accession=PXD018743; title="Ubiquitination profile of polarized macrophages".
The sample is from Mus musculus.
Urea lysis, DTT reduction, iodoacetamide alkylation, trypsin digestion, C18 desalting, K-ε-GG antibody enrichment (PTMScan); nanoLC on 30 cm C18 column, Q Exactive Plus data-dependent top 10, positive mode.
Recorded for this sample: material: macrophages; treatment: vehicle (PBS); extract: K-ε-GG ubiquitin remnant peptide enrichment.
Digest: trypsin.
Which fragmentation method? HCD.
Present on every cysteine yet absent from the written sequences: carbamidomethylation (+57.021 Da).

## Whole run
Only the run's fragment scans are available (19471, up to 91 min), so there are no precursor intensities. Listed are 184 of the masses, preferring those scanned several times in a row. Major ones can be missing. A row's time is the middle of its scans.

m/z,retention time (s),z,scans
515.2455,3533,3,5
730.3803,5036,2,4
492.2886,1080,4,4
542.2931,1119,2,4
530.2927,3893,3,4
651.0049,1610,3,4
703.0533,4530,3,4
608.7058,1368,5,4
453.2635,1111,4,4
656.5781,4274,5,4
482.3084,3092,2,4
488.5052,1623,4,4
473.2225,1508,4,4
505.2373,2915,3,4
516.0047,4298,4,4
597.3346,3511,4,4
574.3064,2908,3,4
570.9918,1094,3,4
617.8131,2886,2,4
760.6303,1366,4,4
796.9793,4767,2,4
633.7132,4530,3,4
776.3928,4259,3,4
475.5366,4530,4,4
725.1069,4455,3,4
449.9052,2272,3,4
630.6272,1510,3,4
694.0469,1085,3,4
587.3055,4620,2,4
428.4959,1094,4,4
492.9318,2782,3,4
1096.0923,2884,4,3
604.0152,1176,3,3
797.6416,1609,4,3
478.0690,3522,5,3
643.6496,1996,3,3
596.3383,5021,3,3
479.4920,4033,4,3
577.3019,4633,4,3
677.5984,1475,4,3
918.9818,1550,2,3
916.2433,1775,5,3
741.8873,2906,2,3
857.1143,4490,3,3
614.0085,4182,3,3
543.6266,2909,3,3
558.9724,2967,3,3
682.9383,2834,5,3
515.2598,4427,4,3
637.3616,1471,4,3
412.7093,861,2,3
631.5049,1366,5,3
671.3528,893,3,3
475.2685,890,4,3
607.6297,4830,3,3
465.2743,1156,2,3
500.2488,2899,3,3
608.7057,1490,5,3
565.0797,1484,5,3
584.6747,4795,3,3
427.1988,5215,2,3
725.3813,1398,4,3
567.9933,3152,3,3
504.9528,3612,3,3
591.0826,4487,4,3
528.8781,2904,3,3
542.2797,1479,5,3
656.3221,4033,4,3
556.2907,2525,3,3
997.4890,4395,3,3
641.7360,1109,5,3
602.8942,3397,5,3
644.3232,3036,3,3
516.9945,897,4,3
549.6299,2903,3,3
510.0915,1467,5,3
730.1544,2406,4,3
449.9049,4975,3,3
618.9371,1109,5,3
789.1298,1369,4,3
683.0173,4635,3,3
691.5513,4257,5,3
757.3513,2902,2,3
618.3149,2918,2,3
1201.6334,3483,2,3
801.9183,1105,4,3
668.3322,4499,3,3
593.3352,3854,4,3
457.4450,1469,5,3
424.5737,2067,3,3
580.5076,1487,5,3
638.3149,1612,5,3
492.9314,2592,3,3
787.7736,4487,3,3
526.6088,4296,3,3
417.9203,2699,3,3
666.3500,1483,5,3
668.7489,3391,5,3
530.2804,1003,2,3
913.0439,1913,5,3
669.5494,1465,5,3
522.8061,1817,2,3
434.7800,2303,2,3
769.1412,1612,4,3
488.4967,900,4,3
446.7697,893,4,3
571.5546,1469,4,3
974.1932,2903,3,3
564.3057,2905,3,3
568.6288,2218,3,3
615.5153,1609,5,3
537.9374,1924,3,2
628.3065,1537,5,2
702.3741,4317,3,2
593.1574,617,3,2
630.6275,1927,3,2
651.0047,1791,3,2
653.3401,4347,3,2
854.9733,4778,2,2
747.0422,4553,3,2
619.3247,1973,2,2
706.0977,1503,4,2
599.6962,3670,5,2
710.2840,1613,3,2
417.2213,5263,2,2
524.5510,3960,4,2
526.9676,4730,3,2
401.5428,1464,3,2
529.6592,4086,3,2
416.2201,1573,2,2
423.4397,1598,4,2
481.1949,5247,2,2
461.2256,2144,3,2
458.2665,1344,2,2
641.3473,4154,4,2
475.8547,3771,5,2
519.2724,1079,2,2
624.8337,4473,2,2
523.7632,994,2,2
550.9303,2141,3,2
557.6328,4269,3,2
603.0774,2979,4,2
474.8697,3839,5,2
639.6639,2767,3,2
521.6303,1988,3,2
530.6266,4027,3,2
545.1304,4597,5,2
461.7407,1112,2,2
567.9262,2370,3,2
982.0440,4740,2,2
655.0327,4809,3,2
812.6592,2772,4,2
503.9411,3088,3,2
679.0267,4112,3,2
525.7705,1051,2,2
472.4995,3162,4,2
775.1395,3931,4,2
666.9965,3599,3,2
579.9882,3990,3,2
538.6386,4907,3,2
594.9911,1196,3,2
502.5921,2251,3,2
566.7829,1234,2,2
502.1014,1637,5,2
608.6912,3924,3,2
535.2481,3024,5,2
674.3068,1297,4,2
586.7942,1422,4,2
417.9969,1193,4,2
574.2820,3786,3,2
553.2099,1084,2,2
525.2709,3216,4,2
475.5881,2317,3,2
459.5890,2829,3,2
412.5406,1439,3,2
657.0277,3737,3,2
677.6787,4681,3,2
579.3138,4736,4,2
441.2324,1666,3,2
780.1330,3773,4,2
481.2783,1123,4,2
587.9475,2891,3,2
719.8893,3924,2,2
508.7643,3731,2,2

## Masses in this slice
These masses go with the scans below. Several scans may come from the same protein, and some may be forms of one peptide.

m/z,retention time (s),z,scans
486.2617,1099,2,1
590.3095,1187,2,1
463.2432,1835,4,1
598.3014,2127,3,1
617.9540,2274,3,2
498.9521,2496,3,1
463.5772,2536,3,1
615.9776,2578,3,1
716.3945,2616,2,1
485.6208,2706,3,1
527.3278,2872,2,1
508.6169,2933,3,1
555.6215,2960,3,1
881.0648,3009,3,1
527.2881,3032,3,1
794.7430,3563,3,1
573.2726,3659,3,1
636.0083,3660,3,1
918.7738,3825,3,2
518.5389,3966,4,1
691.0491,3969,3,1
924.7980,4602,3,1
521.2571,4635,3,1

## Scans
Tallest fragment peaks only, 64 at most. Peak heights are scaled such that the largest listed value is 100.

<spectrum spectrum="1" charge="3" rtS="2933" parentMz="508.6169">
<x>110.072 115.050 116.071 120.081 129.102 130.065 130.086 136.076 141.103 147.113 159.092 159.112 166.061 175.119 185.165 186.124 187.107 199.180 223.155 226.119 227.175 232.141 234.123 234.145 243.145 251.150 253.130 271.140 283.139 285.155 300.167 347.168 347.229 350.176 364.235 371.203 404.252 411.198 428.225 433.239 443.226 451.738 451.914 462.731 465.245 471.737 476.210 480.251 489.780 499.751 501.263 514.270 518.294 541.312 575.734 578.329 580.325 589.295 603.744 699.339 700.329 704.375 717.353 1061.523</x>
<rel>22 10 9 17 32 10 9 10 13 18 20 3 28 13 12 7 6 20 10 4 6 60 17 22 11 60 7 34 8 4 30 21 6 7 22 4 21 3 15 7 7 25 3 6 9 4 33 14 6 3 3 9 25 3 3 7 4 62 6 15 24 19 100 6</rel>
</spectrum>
Fragment matches:
| m/z | ion |
|---|---|
| 147.113 | y1+ |
| 234.145 | y2+ |
| 347.229 | y3+ |
| 404.252 | y4+ |
| 518.294 | y5+ |
| 704.375 | y6+ |
| 251.150 | b2+ |
| 364.235 | b3+ |
| 578.329 | b5+ |
| 129.102 | y1-H2O+ |
| 130.086 | y1-NH3+ |
| 501.263 | y5-NH3+ |
| 465.245 | y7-NH3++ |
| 223.155 | a2+ |
| 285.155 | internal NGL |
| 110.072 | immonium H |
| 159.092 | immonium W |
Possible sequences:
1. IHLVDK[GG]WNGLSK - 0.99
From: Scavenger receptor class B member 1 (Scarb1, Q61009)

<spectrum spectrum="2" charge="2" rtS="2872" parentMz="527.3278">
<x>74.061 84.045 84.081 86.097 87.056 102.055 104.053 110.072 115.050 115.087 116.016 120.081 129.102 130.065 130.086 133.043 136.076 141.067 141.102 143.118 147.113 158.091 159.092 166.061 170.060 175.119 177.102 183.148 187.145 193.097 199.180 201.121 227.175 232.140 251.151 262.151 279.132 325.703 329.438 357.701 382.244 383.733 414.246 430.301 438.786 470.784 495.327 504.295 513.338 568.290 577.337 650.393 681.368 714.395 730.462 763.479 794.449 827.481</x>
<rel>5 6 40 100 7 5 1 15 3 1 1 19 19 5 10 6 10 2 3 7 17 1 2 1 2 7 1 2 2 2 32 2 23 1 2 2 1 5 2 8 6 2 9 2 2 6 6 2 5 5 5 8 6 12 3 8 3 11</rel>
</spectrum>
Fragment matches:
| m/z | ion |
|---|---|
| 147.113 | y1+ |
| 430.301 | y4+ |
| 577.337 | y5+ |
| 714.395 | y6+ |
| 357.701 | y6++ |
| 827.481 | y7+ |
| 414.246 | y7++ |
| 470.784 | y8++ |
| 227.175 | b2+ |
| 681.368 | b6+ |
| 794.449 | b7+ |
| 129.102 | y1-H2O+ |
| 130.086 | y1-NH3+ |
| 513.338 | y5-CH4SO+ |
| 650.393 | y6-CH4SO+ |
| 325.703 | y6-CH4SO++ |
| 763.479 | y7-CH4SO+ |
| 382.244 | y7-CH4SO++ |
| 438.786 | y8-CH4SO++ |
| 730.462 | b7-CH4SO+ |
| 199.180 | a2+ |
| 495.327 | p-CH4SO++ |
| 251.151 | internal IH |
| 84.081 | immonium K-NH3 |
| 86.097 | immonium L/I |
| 104.053 | immonium M |
| 110.072 | immonium H |
Possible sequences:
1. LLIHM[Oxidation]GLLK - 0.99
From: Ran GTPase-activating protein 1 (Rangap1, P46061)

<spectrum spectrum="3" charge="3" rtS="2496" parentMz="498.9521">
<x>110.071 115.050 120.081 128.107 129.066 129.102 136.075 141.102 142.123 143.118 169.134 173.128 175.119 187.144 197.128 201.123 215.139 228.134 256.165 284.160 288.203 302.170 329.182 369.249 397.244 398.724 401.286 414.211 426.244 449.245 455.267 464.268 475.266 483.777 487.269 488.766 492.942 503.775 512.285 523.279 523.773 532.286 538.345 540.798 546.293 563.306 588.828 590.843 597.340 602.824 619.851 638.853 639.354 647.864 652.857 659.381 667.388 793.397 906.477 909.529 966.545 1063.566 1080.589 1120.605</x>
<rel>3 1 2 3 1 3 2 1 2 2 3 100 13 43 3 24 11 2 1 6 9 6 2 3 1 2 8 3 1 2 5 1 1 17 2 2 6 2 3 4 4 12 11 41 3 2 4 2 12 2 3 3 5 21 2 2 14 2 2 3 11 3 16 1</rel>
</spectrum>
Fragment matches:
| m/z | ion |
|---|---|
| 175.119 | y1+ |
| 288.203 | y2+ |
| 401.286 | y3+ |
| 538.345 | y4+ |
| 667.388 | y5+ |
| 909.529 | y6+ |
| 455.267 | y6++ |
| 966.545 | y7+ |
| 483.777 | y7++ |
| 1080.589 | y8+ |
| 540.798 | y8++ |
| 597.340 | y9++ |
| 647.864 | y10++ |
| 201.123 | b2+ |
| 302.170 | b3+ |
| 475.266 | y7-NH3++ |
| 1063.566 | y8-NH3+ |
| 532.286 | y8-NH3++ |
| 588.828 | y9-NH3++ |
| 638.853 | y10-H2O++ |
| 639.354 | y10-NH3++ |
| 284.160 | b3-H2O+ |
| 397.244 | b4-H2O+ |
| 173.128 | a2+ |
| 492.942 | p-H2O+++ |
| 187.144 | internal LT-CO |
| 197.128 | internal LT-H2O |
| 215.139 | internal LT |
| 228.134 | internal IN |
| 329.182 | internal TIN |
| 414.211 | internal NGK[GG] |
| 110.071 | immonium H |
Possible sequences:
1. SLTINGK[GG]EHLLR - 0.99
From: Isoform B of DnaJ homolog subfamily B member 6 (Dnajb6, O54946-2)

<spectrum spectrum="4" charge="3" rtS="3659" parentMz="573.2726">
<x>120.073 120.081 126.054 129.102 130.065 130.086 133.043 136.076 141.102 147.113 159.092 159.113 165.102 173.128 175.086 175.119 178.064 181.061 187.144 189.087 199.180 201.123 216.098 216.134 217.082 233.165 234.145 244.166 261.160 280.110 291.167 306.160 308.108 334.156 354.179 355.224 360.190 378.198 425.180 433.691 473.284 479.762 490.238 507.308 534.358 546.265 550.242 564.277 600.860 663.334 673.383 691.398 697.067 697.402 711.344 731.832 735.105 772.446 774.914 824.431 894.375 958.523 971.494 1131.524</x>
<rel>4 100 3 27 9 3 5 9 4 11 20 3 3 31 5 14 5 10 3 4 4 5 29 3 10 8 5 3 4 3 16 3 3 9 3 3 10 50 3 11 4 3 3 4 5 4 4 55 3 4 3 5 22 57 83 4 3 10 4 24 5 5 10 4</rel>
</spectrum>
Fragment matches:
| m/z | ion |
|---|---|
| 147.113 | y1+ |
| 234.145 | y2+ |
| 291.167 | y3+ |
| 378.198 | y4+ |
| 564.277 | y5+ |
| 711.344 | y6+ |
| 824.431 | y7+ |
| 971.494 | y8+ |
| 1131.524 | y9+ |
| 216.098 | b2+ |
| 894.375 | b6+ |
| 129.102 | y1-H2O+ |
| 130.086 | y1-NH3+ |
| 216.134 | y2-H2O+ |
| 360.190 | y4-H2O+ |
| 546.265 | y5-H2O+ |
| 233.165 | internal FL-CO |
| 261.160 | internal FL |
| 280.110 | internal CF-CO |
| 306.160 | internal FW-CO |
| 308.108 | internal CF |
| 334.156 | internal FW |
| 550.242 | internal K[GG]CF |
| 120.081 | immonium F |
| 133.043 | immonium C(cam) |
| 159.092 | immonium W |
Possible sequences:
1. SQEK[GG]CFLFWSGSK - 0.99
From: Scavenger receptor class B member 1 (Scarb1, Q61009)

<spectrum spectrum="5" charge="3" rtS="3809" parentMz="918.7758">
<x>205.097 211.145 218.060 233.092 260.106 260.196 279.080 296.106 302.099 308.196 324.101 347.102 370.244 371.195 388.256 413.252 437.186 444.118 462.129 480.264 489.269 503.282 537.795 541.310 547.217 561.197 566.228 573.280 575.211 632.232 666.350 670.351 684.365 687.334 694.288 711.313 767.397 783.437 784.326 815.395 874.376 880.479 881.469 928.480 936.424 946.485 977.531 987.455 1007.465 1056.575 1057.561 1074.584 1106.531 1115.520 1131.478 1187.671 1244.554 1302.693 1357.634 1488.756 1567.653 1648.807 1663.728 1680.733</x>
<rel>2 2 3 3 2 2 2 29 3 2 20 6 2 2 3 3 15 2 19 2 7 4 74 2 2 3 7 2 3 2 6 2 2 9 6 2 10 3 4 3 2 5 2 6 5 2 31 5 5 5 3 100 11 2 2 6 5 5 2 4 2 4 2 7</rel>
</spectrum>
Fragment matches:
| m/z | ion |
|---|---|
| 260.196 | y2+ |
| 388.256 | y3+ |
| 503.282 | y4+ |
| 666.350 | y5+ |
| 767.397 | y6+ |
| 880.479 | y7+ |
| 977.531 | y8+ |
| 489.269 | y8++ |
| 1074.584 | y9+ |
| 537.795 | y9++ |
| 1187.671 | y10+ |
| 1302.693 | y11+ |
| 1488.756 | y13+ |
| 324.101 | b2+ |
| 437.186 | b3+ |
| 566.228 | b4+ |
| 694.288 | b5+ |
| 936.424 | b6+ |
| 1007.465 | b7+ |
| 1106.531 | b8+ |
| 1567.653 | b12+ |
| 784.326 | b12++ |
| 1680.733 | b13+ |
| 370.244 | y3-H2O+ |
| 480.264 | y8-H2O++ |
| 1056.575 | y9-H2O+ |
| 1057.561 | y9-NH3+ |
| 296.106 | a2+ |
| 211.145 | internal LP |
| 218.060 | internal CG |
| 260.106 | internal VC |
| 302.099 | internal GED |
| 308.196 | internal LPP |
| 347.102 | internal CGE |
| 371.195 | internal LEQ |
| 413.252 | internal K[GG]AV |
| 462.129 | internal CGED |
| 541.310 | internal QK[GG]AV |
| 573.280 | internal K[GG]AVC |
| 687.334 | internal PPLTYD |
Possible sequences:
1. CYLEQK[GG]AVCGEDLPPLTYDQLK - 0.99
From: Lanosterol 14-alpha demethylase (Cyp51a1, Q8K0C4)

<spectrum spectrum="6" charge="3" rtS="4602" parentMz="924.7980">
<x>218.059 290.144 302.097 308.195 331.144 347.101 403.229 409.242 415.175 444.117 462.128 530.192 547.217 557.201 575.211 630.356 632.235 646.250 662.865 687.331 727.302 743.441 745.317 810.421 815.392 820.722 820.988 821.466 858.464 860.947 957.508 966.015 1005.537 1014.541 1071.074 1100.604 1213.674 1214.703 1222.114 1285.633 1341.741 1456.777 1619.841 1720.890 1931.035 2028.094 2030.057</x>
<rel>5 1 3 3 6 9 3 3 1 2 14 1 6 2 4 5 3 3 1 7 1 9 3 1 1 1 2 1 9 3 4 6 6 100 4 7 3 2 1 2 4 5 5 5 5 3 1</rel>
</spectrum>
Fragment matches:
| m/z | ion |
|---|---|
| 290.144 | y2+ |
| 403.229 | y3+ |
| 630.356 | y5+ |
| 743.441 | y6+ |
| 858.464 | y7+ |
| 1100.604 | y8+ |
| 1341.741 | y10+ |
| 1456.777 | y11+ |
| 1619.841 | y12+ |
| 810.421 | y12++ |
| 1720.890 | y13+ |
| 860.947 | y13++ |
| 1931.035 | y15+ |
| 966.015 | y15++ |
| 2028.094 | y16+ |
| 1014.541 | y16++ |
| 1071.074 | y17++ |
| 331.144 | b3+ |
| 632.235 | b6+ |
| 745.317 | b7+ |
| 662.865 | y10-NH3++ |
| 957.508 | y15-NH3++ |
| 1005.537 | y16-H2O++ |
| 727.302 | b7-H2O+ |
| 218.059 | internal CG |
| 302.097 | internal GED |
| 308.195 | internal LPP |
| 347.101 | internal CGE |
| 409.242 | internal PPLT |
| 462.128 | internal CGED |
| 687.331 | internal PPLTYD |
Possible sequences:
1. AVCGEDLPPLTYDQLK[GG]DLNLLDR - 0.99
From: Lanosterol 14-alpha demethylase (Cyp51a1, Q8K0C4)

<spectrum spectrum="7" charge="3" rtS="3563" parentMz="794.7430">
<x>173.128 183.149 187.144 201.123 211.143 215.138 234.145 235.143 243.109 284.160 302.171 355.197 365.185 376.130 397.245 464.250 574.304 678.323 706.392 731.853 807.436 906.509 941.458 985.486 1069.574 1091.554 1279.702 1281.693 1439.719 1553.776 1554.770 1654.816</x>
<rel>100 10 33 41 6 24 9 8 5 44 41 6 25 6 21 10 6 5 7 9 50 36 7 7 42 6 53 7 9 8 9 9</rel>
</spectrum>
Fragment matches:
| m/z | ion |
|---|---|
| 234.145 | y2+ |
| 365.185 | y3+ |
| 464.250 | y4+ |
| 706.392 | y5+ |
| 807.436 | y6+ |
| 906.509 | y7+ |
| 1069.574 | y8+ |
| 1279.702 | y10+ |
| 1439.719 | y11+ |
| 1553.776 | y12+ |
| 1654.816 | y13+ |
| 1091.554 | y18++ |
| 201.123 | b2+ |
| 302.171 | b3+ |
| 284.160 | b3-H2O+ |
| 397.245 | b4-H2O+ |
| 173.128 | a2+ |
| 183.149 | internal PL-CO |
| 187.144 | internal IT-CO |
| 211.143 | internal PL |
| 215.138 | internal IT |
| 243.109 | internal NQ |
| 376.130 | internal TNC |
| 574.304 | internal TK[GG]VM |
| 1554.770 | y12+ iso1 |
Possible sequences:
1. SITIANQTNCPLYVTK[GG]VMSK - 0.99
From: Dihydropyrimidinase-related protein 2 (Dpysl2, O08553)

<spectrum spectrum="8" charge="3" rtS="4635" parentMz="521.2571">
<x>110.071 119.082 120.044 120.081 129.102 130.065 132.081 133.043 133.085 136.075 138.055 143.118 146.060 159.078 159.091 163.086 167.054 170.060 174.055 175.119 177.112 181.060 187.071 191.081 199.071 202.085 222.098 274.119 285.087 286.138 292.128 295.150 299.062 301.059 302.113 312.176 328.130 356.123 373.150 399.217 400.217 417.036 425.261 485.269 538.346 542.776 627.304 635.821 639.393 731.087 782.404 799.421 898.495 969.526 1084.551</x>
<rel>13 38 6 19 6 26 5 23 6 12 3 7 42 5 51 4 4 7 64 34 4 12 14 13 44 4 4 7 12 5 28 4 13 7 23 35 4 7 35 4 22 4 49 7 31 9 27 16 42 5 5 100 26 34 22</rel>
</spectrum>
Fragment matches: none
Possible sequences: no reliable match

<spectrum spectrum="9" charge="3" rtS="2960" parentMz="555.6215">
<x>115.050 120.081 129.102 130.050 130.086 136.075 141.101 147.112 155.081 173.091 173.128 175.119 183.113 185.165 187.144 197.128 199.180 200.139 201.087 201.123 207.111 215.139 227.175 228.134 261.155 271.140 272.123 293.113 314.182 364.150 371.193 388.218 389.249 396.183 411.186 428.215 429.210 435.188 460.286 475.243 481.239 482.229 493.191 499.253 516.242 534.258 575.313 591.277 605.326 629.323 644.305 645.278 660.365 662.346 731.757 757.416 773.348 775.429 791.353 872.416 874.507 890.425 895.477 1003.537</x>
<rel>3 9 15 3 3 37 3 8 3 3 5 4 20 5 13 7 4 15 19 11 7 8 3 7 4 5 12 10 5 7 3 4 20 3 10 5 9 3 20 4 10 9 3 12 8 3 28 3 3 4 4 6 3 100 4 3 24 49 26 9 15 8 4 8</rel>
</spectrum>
Fragment matches:
| m/z | ion |
|---|---|
| 147.112 | y1+ |
| 389.249 | y2+ |
| 460.286 | y3+ |
| 575.313 | y4+ |
| 662.346 | y5+ |
| 775.429 | y6+ |
| 388.218 | y6++ |
| 1003.537 | y8+ |
| 228.134 | b2+ |
| 428.215 | b4+ |
| 499.253 | b5+ |
| 791.353 | b7+ |
| 890.425 | b8+ |
| 129.102 | y1-H2O+ |
| 130.086 | y1-NH3+ |
| 757.416 | y6-H2O+ |
| 411.186 | b4-NH3+ |
| 481.239 | b5-H2O+ |
| 482.229 | b5-NH3+ |
| 644.305 | b6-H2O+ |
| 773.348 | b7-H2O+ |
| 872.416 | b8-H2O+ |
| 200.139 | a2+ |
| 173.091 | internal AE-CO |
| 173.128 | internal LS-CO |
| 183.113 | internal LS-H2O |
| 201.087 | internal AE |
| 201.123 | internal LS |
| 272.123 | internal AEA |
| 293.113 | internal YE |
| 314.182 | internal AK[GG] |
| 364.150 | internal EAY |
| 371.193 | internal VAEA |
| 429.210 | internal DAK[GG] |
| 435.188 | internal AEAY |
| 493.191 | internal EAYE |
| 516.242 | internal SDAK[GG] |
| 136.075 | immonium Y |
Possible sequences:
1. QVAEAYEVLSDAK[GG]K - 0.99
From: Isoform B of DnaJ homolog subfamily B member 6 (Dnajb6, O54946-2) (or a close relative)

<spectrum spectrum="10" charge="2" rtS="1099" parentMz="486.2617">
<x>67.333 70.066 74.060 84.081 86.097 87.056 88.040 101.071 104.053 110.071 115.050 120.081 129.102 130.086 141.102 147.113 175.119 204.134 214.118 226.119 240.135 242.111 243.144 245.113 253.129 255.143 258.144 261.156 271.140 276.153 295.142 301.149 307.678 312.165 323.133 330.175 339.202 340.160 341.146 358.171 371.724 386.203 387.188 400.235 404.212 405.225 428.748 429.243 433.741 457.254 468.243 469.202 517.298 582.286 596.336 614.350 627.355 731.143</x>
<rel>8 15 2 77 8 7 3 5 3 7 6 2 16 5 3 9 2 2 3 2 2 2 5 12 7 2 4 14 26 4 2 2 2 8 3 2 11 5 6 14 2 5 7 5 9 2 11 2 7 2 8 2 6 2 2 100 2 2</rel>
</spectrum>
Fragment matches:
| m/z | ion |
|---|---|
| 147.113 | y1+ |
| 276.153 | y2+ |
| 404.212 | y3+ |
| 517.298 | y4+ |
| 614.350 | y5+ |
| 307.678 | y5++ |
| 428.748 | y6++ |
| 358.171 | b2+ |
| 129.102 | y1-H2O+ |
| 130.086 | y1-NH3+ |
| 258.144 | y2-H2O+ |
| 386.203 | y3-H2O+ |
| 387.188 | y3-NH3+ |
| 596.336 | y5-H2O+ |
| 340.160 | b2-H2O+ |
| 341.146 | b2-NH3+ |
| 88.040 | a1+ |
| 330.175 | a2+ |
| 339.202 | internal PLQ |
| 468.243 | internal PLQE |
| 70.066 | immonium P |
| 84.081 | immonium K-NH3 |
| 86.097 | immonium L/I |
| 101.071 | immonium Q |
Possible sequences:
1. DK[GG]PLQEK - 0.99
From: Lanosterol 14-alpha demethylase (Cyp51a1, Q8K0C4)

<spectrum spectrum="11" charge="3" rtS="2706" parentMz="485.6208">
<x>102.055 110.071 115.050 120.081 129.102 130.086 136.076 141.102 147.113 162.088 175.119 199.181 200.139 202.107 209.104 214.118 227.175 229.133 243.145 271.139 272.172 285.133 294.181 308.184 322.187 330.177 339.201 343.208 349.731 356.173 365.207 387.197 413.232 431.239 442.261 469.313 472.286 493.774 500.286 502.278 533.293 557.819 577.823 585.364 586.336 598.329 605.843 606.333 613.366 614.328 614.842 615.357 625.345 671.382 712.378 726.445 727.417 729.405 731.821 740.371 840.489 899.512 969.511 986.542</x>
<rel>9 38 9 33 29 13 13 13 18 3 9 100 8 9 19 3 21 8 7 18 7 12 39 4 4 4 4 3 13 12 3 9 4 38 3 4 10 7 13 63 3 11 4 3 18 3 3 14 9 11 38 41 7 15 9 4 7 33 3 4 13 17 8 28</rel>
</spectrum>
Fragment matches:
| m/z | ion |
|---|---|
| 147.113 | y1+ |
| 294.181 | y2+ |
| 431.239 | y3+ |
| 502.278 | y4+ |
| 615.357 | y5+ |
| 308.184 | y5++ |
| 729.405 | y6+ |
| 365.207 | y6++ |
| 899.512 | y8+ |
| 986.542 | y9+ |
| 493.774 | y9++ |
| 614.842 | y10++ |
| 671.382 | y11++ |
| 227.175 | b2+ |
| 469.313 | b3+ |
| 613.366 | b5+ |
| 726.445 | b6+ |
| 840.489 | b7+ |
| 129.102 | y1-H2O+ |
| 130.086 | y1-NH3+ |
| 598.329 | y5-NH3+ |
| 712.378 | y6-NH3+ |
| 413.232 | y7-NH3++ |
| 969.511 | y9-NH3+ |
| 605.843 | y10-H2O++ |
| 606.333 | y10-NH3++ |
| 199.181 | a2+ |
| 209.104 | internal AH |
| 285.133 | internal HF |
| 322.187 | internal IAH |
| 330.177 | internal K[GG]S |
| 356.173 | internal AHF |
| 387.197 | internal K[GG]SG |
| 500.286 | internal IK[GG]SG |
| 110.071 | immonium H |
| 120.081 | immonium F |
Possible sequences:
1. IIK[GG]SGLNIAHFK - 0.99
From: Lanosterol 14-alpha demethylase (Cyp51a1, Q8K0C4)

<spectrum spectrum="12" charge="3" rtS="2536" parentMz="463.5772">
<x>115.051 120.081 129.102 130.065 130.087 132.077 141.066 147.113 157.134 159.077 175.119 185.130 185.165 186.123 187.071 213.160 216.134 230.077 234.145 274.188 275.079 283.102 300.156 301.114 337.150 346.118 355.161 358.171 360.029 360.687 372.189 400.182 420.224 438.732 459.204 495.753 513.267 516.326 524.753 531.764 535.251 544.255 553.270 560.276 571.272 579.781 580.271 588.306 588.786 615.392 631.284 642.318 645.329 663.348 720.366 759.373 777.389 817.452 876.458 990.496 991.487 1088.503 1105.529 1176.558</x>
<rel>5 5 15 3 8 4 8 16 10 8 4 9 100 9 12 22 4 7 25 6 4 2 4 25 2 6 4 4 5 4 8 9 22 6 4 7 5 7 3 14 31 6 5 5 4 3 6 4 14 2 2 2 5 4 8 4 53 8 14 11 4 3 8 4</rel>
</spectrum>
Fragment matches:
| m/z | ion |
|---|---|
| 147.113 | y1+ |
| 234.145 | y2+ |
| 420.224 | y3+ |
| 535.251 | y4+ |
| 777.389 | y5+ |
| 876.458 | y6+ |
| 438.732 | y6++ |
| 990.496 | y7+ |
| 495.753 | y7++ |
| 1105.529 | y8+ |
| 553.270 | y8++ |
| 1176.558 | y9+ |
| 588.786 | y9++ |
| 645.329 | y10++ |
| 213.160 | b2+ |
| 513.267 | b5+ |
| 129.102 | y1-H2O+ |
| 130.087 | y1-NH3+ |
| 216.134 | y2-H2O+ |
| 759.373 | y5-H2O+ |
| 1088.503 | y8-NH3+ |
| 579.781 | y9-H2O++ |
| 580.271 | y9-NH3++ |
| 185.165 | a2+ |
| 157.134 | internal IA-CO |
| 159.077 | internal AD-CO |
| 185.130 | internal IA |
| 187.071 | internal AD |
| 230.077 | internal DN |
| 300.156 | internal IAD |
| 301.114 | internal ADN |
| 358.171 | internal K[GG]D |
| 400.182 | internal ADNV |
| 544.255 | internal K[GG]DW |
| 631.284 | internal K[GG]DWS |
Possible sequences:
1. VIADNVK[GG]DWSK - 0.99
From: Triosephosphate isomerase (Tpi1, P17751)

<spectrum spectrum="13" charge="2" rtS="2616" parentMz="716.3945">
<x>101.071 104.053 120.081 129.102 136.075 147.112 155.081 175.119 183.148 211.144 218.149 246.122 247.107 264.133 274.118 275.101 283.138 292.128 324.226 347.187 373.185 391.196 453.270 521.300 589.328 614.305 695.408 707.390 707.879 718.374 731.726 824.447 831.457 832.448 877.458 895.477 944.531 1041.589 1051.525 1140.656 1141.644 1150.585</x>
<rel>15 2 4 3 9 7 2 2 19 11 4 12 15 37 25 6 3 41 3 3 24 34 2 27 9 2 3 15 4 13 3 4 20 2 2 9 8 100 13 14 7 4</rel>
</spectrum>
Fragment matches:
| m/z | ion |
|---|---|
| 147.112 | y1+ |
| 218.149 | y2+ |
| 347.187 | y3+ |
| 589.328 | y4+ |
| 718.374 | y5+ |
| 831.457 | y6+ |
| 944.531 | y7+ |
| 1041.589 | y8+ |
| 521.300 | y8++ |
| 1140.656 | y9+ |
| 292.128 | b2+ |
| 391.196 | b3+ |
| 129.102 | y1-H2O+ |
| 274.118 | b2-H2O+ |
| 275.101 | b2-NH3+ |
| 373.185 | b3-H2O+ |
| 101.071 | a1+ |
| 264.133 | a2+ |
| 707.390 | p-H2O++ |
| 707.879 | p-NH3++ |
| 183.148 | internal PI-CO |
| 211.144 | internal PI |
| 324.226 | internal PII |
| 453.270 | internal PIIE |
| 695.408 | internal PIIEK[GG] |
| 824.447 | internal PIIEK[GG]E |
| 136.075 | immonium Y |
Possible sequences:
1. QYVPIIEK[GG]EAK - 0.99
From: Lanosterol 14-alpha demethylase (Cyp51a1, Q8K0C4)

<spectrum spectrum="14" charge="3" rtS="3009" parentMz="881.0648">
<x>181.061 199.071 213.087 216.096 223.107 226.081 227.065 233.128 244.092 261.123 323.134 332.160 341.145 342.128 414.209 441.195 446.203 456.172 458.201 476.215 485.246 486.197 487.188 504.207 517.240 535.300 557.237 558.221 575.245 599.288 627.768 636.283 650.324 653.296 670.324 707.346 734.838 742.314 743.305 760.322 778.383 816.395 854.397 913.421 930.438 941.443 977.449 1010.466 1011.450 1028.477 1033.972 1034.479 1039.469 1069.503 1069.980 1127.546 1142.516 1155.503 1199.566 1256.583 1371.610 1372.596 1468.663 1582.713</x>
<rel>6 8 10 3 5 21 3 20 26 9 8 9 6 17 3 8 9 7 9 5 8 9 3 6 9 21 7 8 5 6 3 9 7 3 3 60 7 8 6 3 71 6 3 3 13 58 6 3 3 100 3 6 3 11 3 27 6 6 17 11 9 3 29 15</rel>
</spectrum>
Fragment matches:
| m/z | ion |
|---|---|
| 535.300 | y4+ |
| 650.324 | y5+ |
| 707.346 | y6+ |
| 778.383 | y7+ |
| 941.443 | y8+ |
| 1028.477 | y9+ |
| 1127.546 | y10+ |
| 1256.583 | y11+ |
| 1371.610 | y12+ |
| 1468.663 | y13+ |
| 734.838 | y13++ |
| 1582.713 | y14+ |
| 1033.972 | y18++ |
| 1069.503 | y19++ |
| 1199.566 | y21++ |
| 244.092 | b2+ |
| 341.145 | b3+ |
| 504.207 | b4+ |
| 575.245 | b5+ |
| 760.322 | b7+ |
| 1010.466 | y9-H2O+ |
| 1011.450 | y9-NH3+ |
| 1142.516 | y20-NH3++ |
| 226.081 | b2-H2O+ |
| 227.065 | b2-NH3+ |
| 323.134 | b3-H2O+ |
| 486.197 | b4-H2O+ |
| 487.188 | b4-NH3+ |
| 557.237 | b5-H2O+ |
| 558.221 | b5-NH3+ |
| 742.314 | b7-H2O+ |
| 743.305 | b7-NH3+ |
| 1155.503 | b10-H2O+ |
| 216.096 | a2+ |
| 476.215 | a4+ |
| 213.087 | internal PD |
| 233.128 | internal PY-CO |
| 261.123 | internal PY |
| 332.160 | internal PYA |
| 342.128 | internal PDE |
| 414.209 | internal GK[GG]N |
| 441.195 | internal PDEV |
| 446.203 | internal NPYA |
| 456.172 | internal NPDE |
| 485.246 | internal NAGK[GG] |
| 517.240 | internal PYANA |
| 1034.479 | y18++ iso1 |
Possible sequences:
1. ENPYANAGK[GG]NPDEVSYAGDNFVR - 0.99
From: Pre-mRNA-splicing factor SLU7 (Slu7, Q8BHJ9)

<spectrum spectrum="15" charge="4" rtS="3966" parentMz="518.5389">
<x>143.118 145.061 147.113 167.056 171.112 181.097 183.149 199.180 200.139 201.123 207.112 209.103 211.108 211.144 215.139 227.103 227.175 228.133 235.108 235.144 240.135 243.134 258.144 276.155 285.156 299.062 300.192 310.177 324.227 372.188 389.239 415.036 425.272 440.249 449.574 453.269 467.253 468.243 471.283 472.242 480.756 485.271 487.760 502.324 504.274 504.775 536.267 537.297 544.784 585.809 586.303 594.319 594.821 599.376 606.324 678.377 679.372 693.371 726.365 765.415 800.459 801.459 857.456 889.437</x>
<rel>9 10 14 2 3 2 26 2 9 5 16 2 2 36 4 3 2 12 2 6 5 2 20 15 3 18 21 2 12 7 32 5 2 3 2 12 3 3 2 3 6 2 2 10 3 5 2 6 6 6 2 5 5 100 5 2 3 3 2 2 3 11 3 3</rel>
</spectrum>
Fragment matches:
| m/z | ion |
|---|---|
| 147.113 | y1+ |
| 276.155 | y2+ |
| 389.239 | y3+ |
| 502.324 | y4+ |
| 599.376 | y5+ |
| 300.192 | y5++ |
| 145.061 | b2+ |
| 258.144 | b3+ |
| 372.188 | b4+ |
| 485.271 | b5+ |
| 693.371 | b7+ |
| 240.135 | b3-H2O+ |
| 468.243 | b5-NH3+ |
| 143.118 | internal GL-CO |
| 171.112 | internal GL |
| 183.149 | internal PI-CO |
| 199.180 | internal II-CO |
| 200.139 | internal LN-CO |
| 209.103 | internal AH |
| 211.144 | internal PI |
| 215.139 | internal IE-CO |
| 227.175 | internal II |
| 228.133 | internal LN |
| 243.134 | internal IE |
| 285.156 | internal GLN |
| 324.227 | internal PII |
| 453.269 | internal PIIE |
Possible sequences:
1. SGLNIAHFK[GG]QYVPIIEK - 0.99
From: Lanosterol 14-alpha demethylase (Cyp51a1, Q8K0C4)

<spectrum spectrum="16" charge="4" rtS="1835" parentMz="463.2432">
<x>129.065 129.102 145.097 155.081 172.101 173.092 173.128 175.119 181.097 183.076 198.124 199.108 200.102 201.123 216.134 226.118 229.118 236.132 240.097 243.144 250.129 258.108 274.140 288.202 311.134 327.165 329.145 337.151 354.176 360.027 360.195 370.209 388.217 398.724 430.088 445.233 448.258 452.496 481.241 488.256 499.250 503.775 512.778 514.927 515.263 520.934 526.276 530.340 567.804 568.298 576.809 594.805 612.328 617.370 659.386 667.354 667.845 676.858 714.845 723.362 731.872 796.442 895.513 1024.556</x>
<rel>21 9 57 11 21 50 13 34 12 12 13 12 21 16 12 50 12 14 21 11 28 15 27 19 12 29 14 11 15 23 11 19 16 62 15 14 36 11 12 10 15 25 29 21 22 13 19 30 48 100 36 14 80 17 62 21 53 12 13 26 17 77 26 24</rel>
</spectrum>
Fragment matches:
| m/z | ion |
|---|---|
| 175.119 | y1+ |
| 288.202 | y2+ |
| 530.340 | y3+ |
| 659.386 | y4+ |
| 796.442 | y5+ |
| 398.724 | y5++ |
| 895.513 | y6+ |
| 448.258 | y6++ |
| 1024.556 | y7+ |
| 512.778 | y7++ |
| 576.809 | y8++ |
| 612.328 | y9++ |
| 526.276 | y12+++ |
| 173.092 | b2+ |
| 274.140 | b3+ |
| 499.250 | b5+ |
| 503.775 | y7-H2O++ |
| 567.804 | y8-H2O++ |
| 568.298 | y8-NH3++ |
| 667.354 | y10-H2O++ |
| 667.845 | y10-NH3++ |
| 731.872 | y11-NH3++ |
| 155.081 | b2-H2O+ |
| 481.241 | b5-H2O+ |
| 145.097 | a2+ |
| 181.097 | internal TP-H2O |
| 198.124 | internal PQ-CO |
| 199.108 | internal TP |
| 200.102 | internal QA |
| 201.123 | internal EV-CO |
| 226.118 | internal PQ |
| 229.118 | internal EV |
| 240.097 | internal QE-H2O |
| 258.108 | internal QE |
| 311.134 | internal AQE-H2O |
| 327.165 | internal TPQ |
| 329.145 | internal AQE |
| 354.176 | internal PQQ |
Possible sequences:
1. TATPQQAQEVHEK[GG]LR - 0.99
From: Triosephosphate isomerase (Tpi1, P17751)

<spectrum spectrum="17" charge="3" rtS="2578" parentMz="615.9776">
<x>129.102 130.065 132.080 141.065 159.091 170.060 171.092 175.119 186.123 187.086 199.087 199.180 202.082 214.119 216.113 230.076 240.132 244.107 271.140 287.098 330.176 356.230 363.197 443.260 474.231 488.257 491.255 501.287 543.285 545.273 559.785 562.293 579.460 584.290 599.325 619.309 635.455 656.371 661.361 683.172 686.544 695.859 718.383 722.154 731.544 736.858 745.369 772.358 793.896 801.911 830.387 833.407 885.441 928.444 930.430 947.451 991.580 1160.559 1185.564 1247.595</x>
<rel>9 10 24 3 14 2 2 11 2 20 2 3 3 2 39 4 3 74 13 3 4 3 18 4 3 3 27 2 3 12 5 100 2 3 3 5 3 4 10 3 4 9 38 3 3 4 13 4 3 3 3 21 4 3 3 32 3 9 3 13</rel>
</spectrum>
Fragment matches:
| m/z | ion |
|---|---|
| 175.119 | y1+ |
| 363.197 | y3+ |
| 491.255 | y4+ |
| 562.293 | y5+ |
| 661.361 | y6+ |
| 718.383 | y7+ |
| 833.407 | y8+ |
| 947.451 | y9+ |
| 474.231 | y9++ |
| 1160.559 | y11+ |
| 1247.595 | y12+ |
| 745.369 | y13++ |
| 801.911 | y14++ |
| 244.107 | b2+ |
| 599.325 | b4+ |
| 1185.564 | b10+ |
| 930.430 | y9-NH3+ |
| 736.858 | y13-NH3++ |
| 216.113 | a2+ |
| 186.123 | internal NV-CO |
| 202.082 | internal SN |
| 214.119 | internal NV |
| 230.076 | internal ND |
| 287.098 | internal NDG |
| 330.176 | internal K[GG]S |
| 356.230 | internal LK[GG] |
| 443.260 | internal LK[GG]S |
| 543.285 | internal K[GG]SNV |
| 159.091 | immonium W |
Possible sequences:
1. GWLK[GG]SNVNDGVAQSTR - 0.99
From: Triosephosphate isomerase (Tpi1, P17751)

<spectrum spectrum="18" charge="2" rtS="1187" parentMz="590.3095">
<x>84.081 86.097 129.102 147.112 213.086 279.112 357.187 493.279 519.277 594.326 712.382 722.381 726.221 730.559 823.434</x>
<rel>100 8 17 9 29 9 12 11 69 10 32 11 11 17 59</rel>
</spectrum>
Fragment matches:
| m/z | ion |
|---|---|
| 147.112 | y1+ |
| 493.279 | y4+ |
| 594.326 | y5+ |
| 722.381 | y6+ |
| 823.434 | y7+ |
| 357.187 | b2+ |
| 129.102 | y1-H2O+ |
| 84.081 | immonium K-NH3 |
Possible sequences:
1. NK[GG]TQTFQAK - 0.99
From: Insulin-like growth factor-binding protein 3 receptor (Tmem219, Q9D123)

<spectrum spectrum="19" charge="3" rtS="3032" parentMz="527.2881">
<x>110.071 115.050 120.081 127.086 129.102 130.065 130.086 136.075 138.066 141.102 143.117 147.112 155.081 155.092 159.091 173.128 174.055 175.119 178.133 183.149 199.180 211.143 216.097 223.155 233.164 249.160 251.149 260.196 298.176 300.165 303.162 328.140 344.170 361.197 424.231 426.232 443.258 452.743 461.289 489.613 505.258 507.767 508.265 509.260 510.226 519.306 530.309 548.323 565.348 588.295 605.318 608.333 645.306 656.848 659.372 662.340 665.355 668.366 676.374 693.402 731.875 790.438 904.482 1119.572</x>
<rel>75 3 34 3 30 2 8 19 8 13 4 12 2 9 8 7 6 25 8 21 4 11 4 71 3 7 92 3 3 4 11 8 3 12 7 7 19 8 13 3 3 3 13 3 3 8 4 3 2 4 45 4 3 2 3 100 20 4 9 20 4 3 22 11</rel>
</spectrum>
Fragment matches:
| m/z | ion |
|---|---|
| 147.112 | y1+ |
| 260.196 | y2+ |
| 790.438 | y7+ |
| 904.482 | y8+ |
| 452.743 | y8++ |
| 662.340 | y12++ |
| 129.102 | b2++ |
| 676.374 | b6+ |
| 130.086 | y1-NH3+ |
| 120.081 | immonium F |
Possible sequences:
1. KKFNTGNSEARSLK - 0.30
From: Probable tRNA (uracil-O(2)-)-methyltransferase (Trmt44, Q9D2Q2), if the peptide is right

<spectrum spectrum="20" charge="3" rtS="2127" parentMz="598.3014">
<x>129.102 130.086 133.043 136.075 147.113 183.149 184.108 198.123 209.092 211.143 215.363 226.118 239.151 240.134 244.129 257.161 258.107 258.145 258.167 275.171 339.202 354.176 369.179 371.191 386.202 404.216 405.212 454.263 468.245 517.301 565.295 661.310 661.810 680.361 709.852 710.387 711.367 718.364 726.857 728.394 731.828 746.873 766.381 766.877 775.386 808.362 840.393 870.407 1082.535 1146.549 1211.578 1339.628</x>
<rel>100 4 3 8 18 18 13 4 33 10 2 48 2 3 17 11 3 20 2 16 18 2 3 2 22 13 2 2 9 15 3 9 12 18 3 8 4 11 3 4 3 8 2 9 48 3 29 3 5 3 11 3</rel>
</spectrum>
Fragment matches:
| m/z | ion |
|---|---|
| 147.113 | y1+ |
| 275.171 | y2+ |
| 404.216 | y3+ |
| 517.301 | y4+ |
| 680.361 | y5+ |
| 840.393 | y6+ |
| 1082.535 | y7+ |
| 1211.578 | y8+ |
| 1339.628 | y9+ |
| 726.857 | y10++ |
| 775.386 | y11++ |
| 244.129 | b2+ |
| 454.263 | b4+ |
| 711.367 | b6+ |
| 129.102 | y1-H2O+ |
| 130.086 | y1-NH3+ |
| 257.161 | y2-H2O+ |
| 258.145 | y2-NH3+ |
| 386.202 | y3-H2O+ |
| 661.310 | y9-H2O++ |
| 661.810 | y9-NH3++ |
| 766.381 | y11-H2O++ |
| 766.877 | y11-NH3++ |
| 226.118 | b2-H2O+ |
| 565.295 | b5-NH3+ |
| 468.245 | b7-H2O++ |
| 183.149 | internal PL-CO |
| 211.143 | internal PL |
| 258.107 | internal QE |
| 339.202 | internal PLQ |
| 371.191 | internal LQE |
| 710.387 | internal PLQEK[GG] |
| 133.043 | immonium C(cam) |
| 136.075 | immonium Y |
Possible sequences:
1. DKPLQEK[GG]CYLEQK - 0.99
From: Lanosterol 14-alpha demethylase (Cyp51a1, Q8K0C4)

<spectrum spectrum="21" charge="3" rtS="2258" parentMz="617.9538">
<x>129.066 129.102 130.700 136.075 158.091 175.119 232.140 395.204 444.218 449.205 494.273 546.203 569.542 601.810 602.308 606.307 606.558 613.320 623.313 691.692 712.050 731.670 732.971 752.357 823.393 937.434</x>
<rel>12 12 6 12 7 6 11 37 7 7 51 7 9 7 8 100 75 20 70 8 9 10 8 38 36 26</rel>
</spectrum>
Fragment matches:
| m/z | ion |
|---|---|
| 175.119 | y1+ |
| 232.140 | y2+ |
| 395.204 | y3+ |
| 494.273 | y4+ |
| 623.313 | y5+ |
| 752.357 | y6+ |
| 823.393 | y7+ |
| 937.434 | y8+ |
| 444.218 | b3+ |
| 158.091 | y1-NH3+ |
| 449.205 | b7-H2O++ |
| 136.075 | immonium Y |
Possible sequences:
1. NSK[GG]NEDLNAEEVYGR - 0.99
From: Lanosterol 14-alpha demethylase (Cyp51a1, Q8K0C4)

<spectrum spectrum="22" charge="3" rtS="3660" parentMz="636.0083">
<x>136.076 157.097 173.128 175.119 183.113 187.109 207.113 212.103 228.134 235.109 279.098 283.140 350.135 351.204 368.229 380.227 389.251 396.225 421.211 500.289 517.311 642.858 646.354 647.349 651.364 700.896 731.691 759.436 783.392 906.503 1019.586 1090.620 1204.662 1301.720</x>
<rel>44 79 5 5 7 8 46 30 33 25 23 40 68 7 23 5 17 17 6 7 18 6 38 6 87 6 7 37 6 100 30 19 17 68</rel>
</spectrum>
Fragment matches:
| m/z | ion |
|---|---|
| 389.251 | y2+ |
| 517.311 | y3+ |
| 646.354 | y4+ |
| 759.436 | y5+ |
| 380.227 | y5++ |
| 906.503 | y6+ |
| 1019.586 | y7+ |
| 1090.620 | y8+ |
| 1204.662 | y9+ |
| 1301.720 | y10+ |
| 651.364 | y10++ |
| 700.896 | y11++ |
| 157.097 | b2+ |
| 228.134 | b3+ |
| 500.289 | y3-NH3+ |
| 642.858 | y10-NH3++ |
| 207.113 | internal AY-CO |
| 212.103 | internal PN |
| 235.109 | internal AY |
| 279.098 | internal YD |
| 283.140 | internal PNA |
| 350.135 | internal AYD |
| 396.225 | internal PNAI |
| 136.076 | immonium Y |
Possible sequences:
1. GVAYDVPNAIFLEQK[GG]K - 0.98
From: Lanosterol 14-alpha demethylase (Cyp51a1, Q8K0C4)

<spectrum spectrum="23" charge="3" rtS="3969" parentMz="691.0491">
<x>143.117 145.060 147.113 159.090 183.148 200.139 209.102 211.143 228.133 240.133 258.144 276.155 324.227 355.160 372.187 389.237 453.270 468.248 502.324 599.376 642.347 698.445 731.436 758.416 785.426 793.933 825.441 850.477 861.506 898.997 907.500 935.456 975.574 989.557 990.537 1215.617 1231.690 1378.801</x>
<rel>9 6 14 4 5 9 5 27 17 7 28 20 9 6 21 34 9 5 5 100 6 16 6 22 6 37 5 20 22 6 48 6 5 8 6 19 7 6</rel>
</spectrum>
The same neutral mass as scan 15, at another charge and at about the same time. The peaks in common include that scan's b2+, b3+, b4+, y1+, y2+, y3+, y4+ and y5+.
Fragment matches:
| m/z | ion |
|---|---|
| 147.113 | y1+ |
| 276.155 | y2+ |
| 389.237 | y3+ |
| 502.324 | y4+ |
| 599.376 | y5+ |
| 698.445 | y6+ |
| 861.506 | y7+ |
| 989.557 | y8+ |
| 1231.690 | y9+ |
| 758.416 | y11++ |
| 793.933 | y12++ |
| 850.477 | y13++ |
| 907.500 | y14++ |
| 145.060 | b2+ |
| 258.144 | b3+ |
| 372.187 | b4+ |
| 898.997 | y14-NH3++ |
| 240.133 | b3-H2O+ |
| 355.160 | b4-NH3+ |
| 468.248 | b5-NH3+ |
| 183.148 | internal PI-CO |
| 200.139 | internal LN-CO |
| 209.102 | internal AH |
| 211.143 | internal PI |
| 228.133 | internal LN |
| 324.227 | internal PII |
| 453.270 | internal PIIE |
Possible sequences:
1. SGLNIAHFK[GG]QYVPIIEK - 0.99
From: Lanosterol 14-alpha demethylase (Cyp51a1, Q8K0C4)

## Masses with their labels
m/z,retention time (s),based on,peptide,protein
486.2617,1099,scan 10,DK[GG]PLQEK,Cyp51a1
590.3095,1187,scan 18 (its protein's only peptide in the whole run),NK[GG]TQTFQAK,Tmem219 (rests on one peptide)
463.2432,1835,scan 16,TATPQQAQEVHEK[GG]LR,Tpi1
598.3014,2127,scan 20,DKPLQEK[GG]CYLEQK,Cyp51a1
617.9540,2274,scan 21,NSK[GG]NEDLNAEEVYGR,Cyp51a1
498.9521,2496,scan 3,SLTINGK[GG]EHLLR,Dnajb6
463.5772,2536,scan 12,VIADNVK[GG]DWSK,Tpi1
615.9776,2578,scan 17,GWLK[GG]SNVNDGVAQSTR,Tpi1
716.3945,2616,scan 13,QYVPIIEK[GG]EAK,Cyp51a1
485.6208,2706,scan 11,IIK[GG]SGLNIAHFK,Cyp51a1
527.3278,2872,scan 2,LLIHM[Oxidation]GLLK,Rangap1
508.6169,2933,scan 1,IHLVDK[GG]WNGLSK,Scarb1
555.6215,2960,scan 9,QVAEAYEVLSDAK[GG]K,Dnajb6 (or a close relative)
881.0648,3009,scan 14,ENPYANAGK[GG]NPDEVSYAGDNFVR,Slu7
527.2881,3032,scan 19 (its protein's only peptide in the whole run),KKFNTGNSEARSLK (only a guess),"Trmt44, if the peptide is right (rests on one peptide)"
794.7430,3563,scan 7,SITIANQTNCPLYVTK[GG]VMSK,Dpysl2
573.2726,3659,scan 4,SQEK[GG]CFLFWSGSK,Scarb1
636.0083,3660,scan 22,GVAYDVPNAIFLEQK[GG]K,Cyp51a1
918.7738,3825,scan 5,CYLEQK[GG]AVCGEDLPPLTYDQLK,Cyp51a1
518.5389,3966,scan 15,SGLNIAHFK[GG]QYVPIIEK,Cyp51a1
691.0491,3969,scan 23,SGLNIAHFK[GG]QYVPIIEK,Cyp51a1
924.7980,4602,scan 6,AVCGEDLPPLTYDQLK[GG]DLNLLDR,Cyp51a1
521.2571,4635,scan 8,no label,-

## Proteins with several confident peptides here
- Scans 1 and 4: 2 peptides of Scavenger receptor class B member 1 (Scarb1, Q61009). These scans cover residues 231-242 and 466-478 of its 509 residues.
- Scans 3 and 9: 2 peptides of Isoform B of DnaJ homolog subfamily B member 6 (Dnajb6, O54946-2). These scans cover residues 48-61 and 227-238 of its 242 residues. 1 of the peptides could also come from a close relative.
- Scans 5, 6, 10, 11, 13, 15, 20, 21, 22 and 23: 9 peptides of Lanosterol 14-alpha demethylase (Cyp51a1, Q8K0C4). These scans cover residues 119-133, 142-180 and 330-365 of its 503 residues.
- Scans 12, 16 and 17: 3 peptides of Triosephosphate isomerase (Tpi1, P17751). These scans cover residues 150-160 and 176-206 of its 249 residues.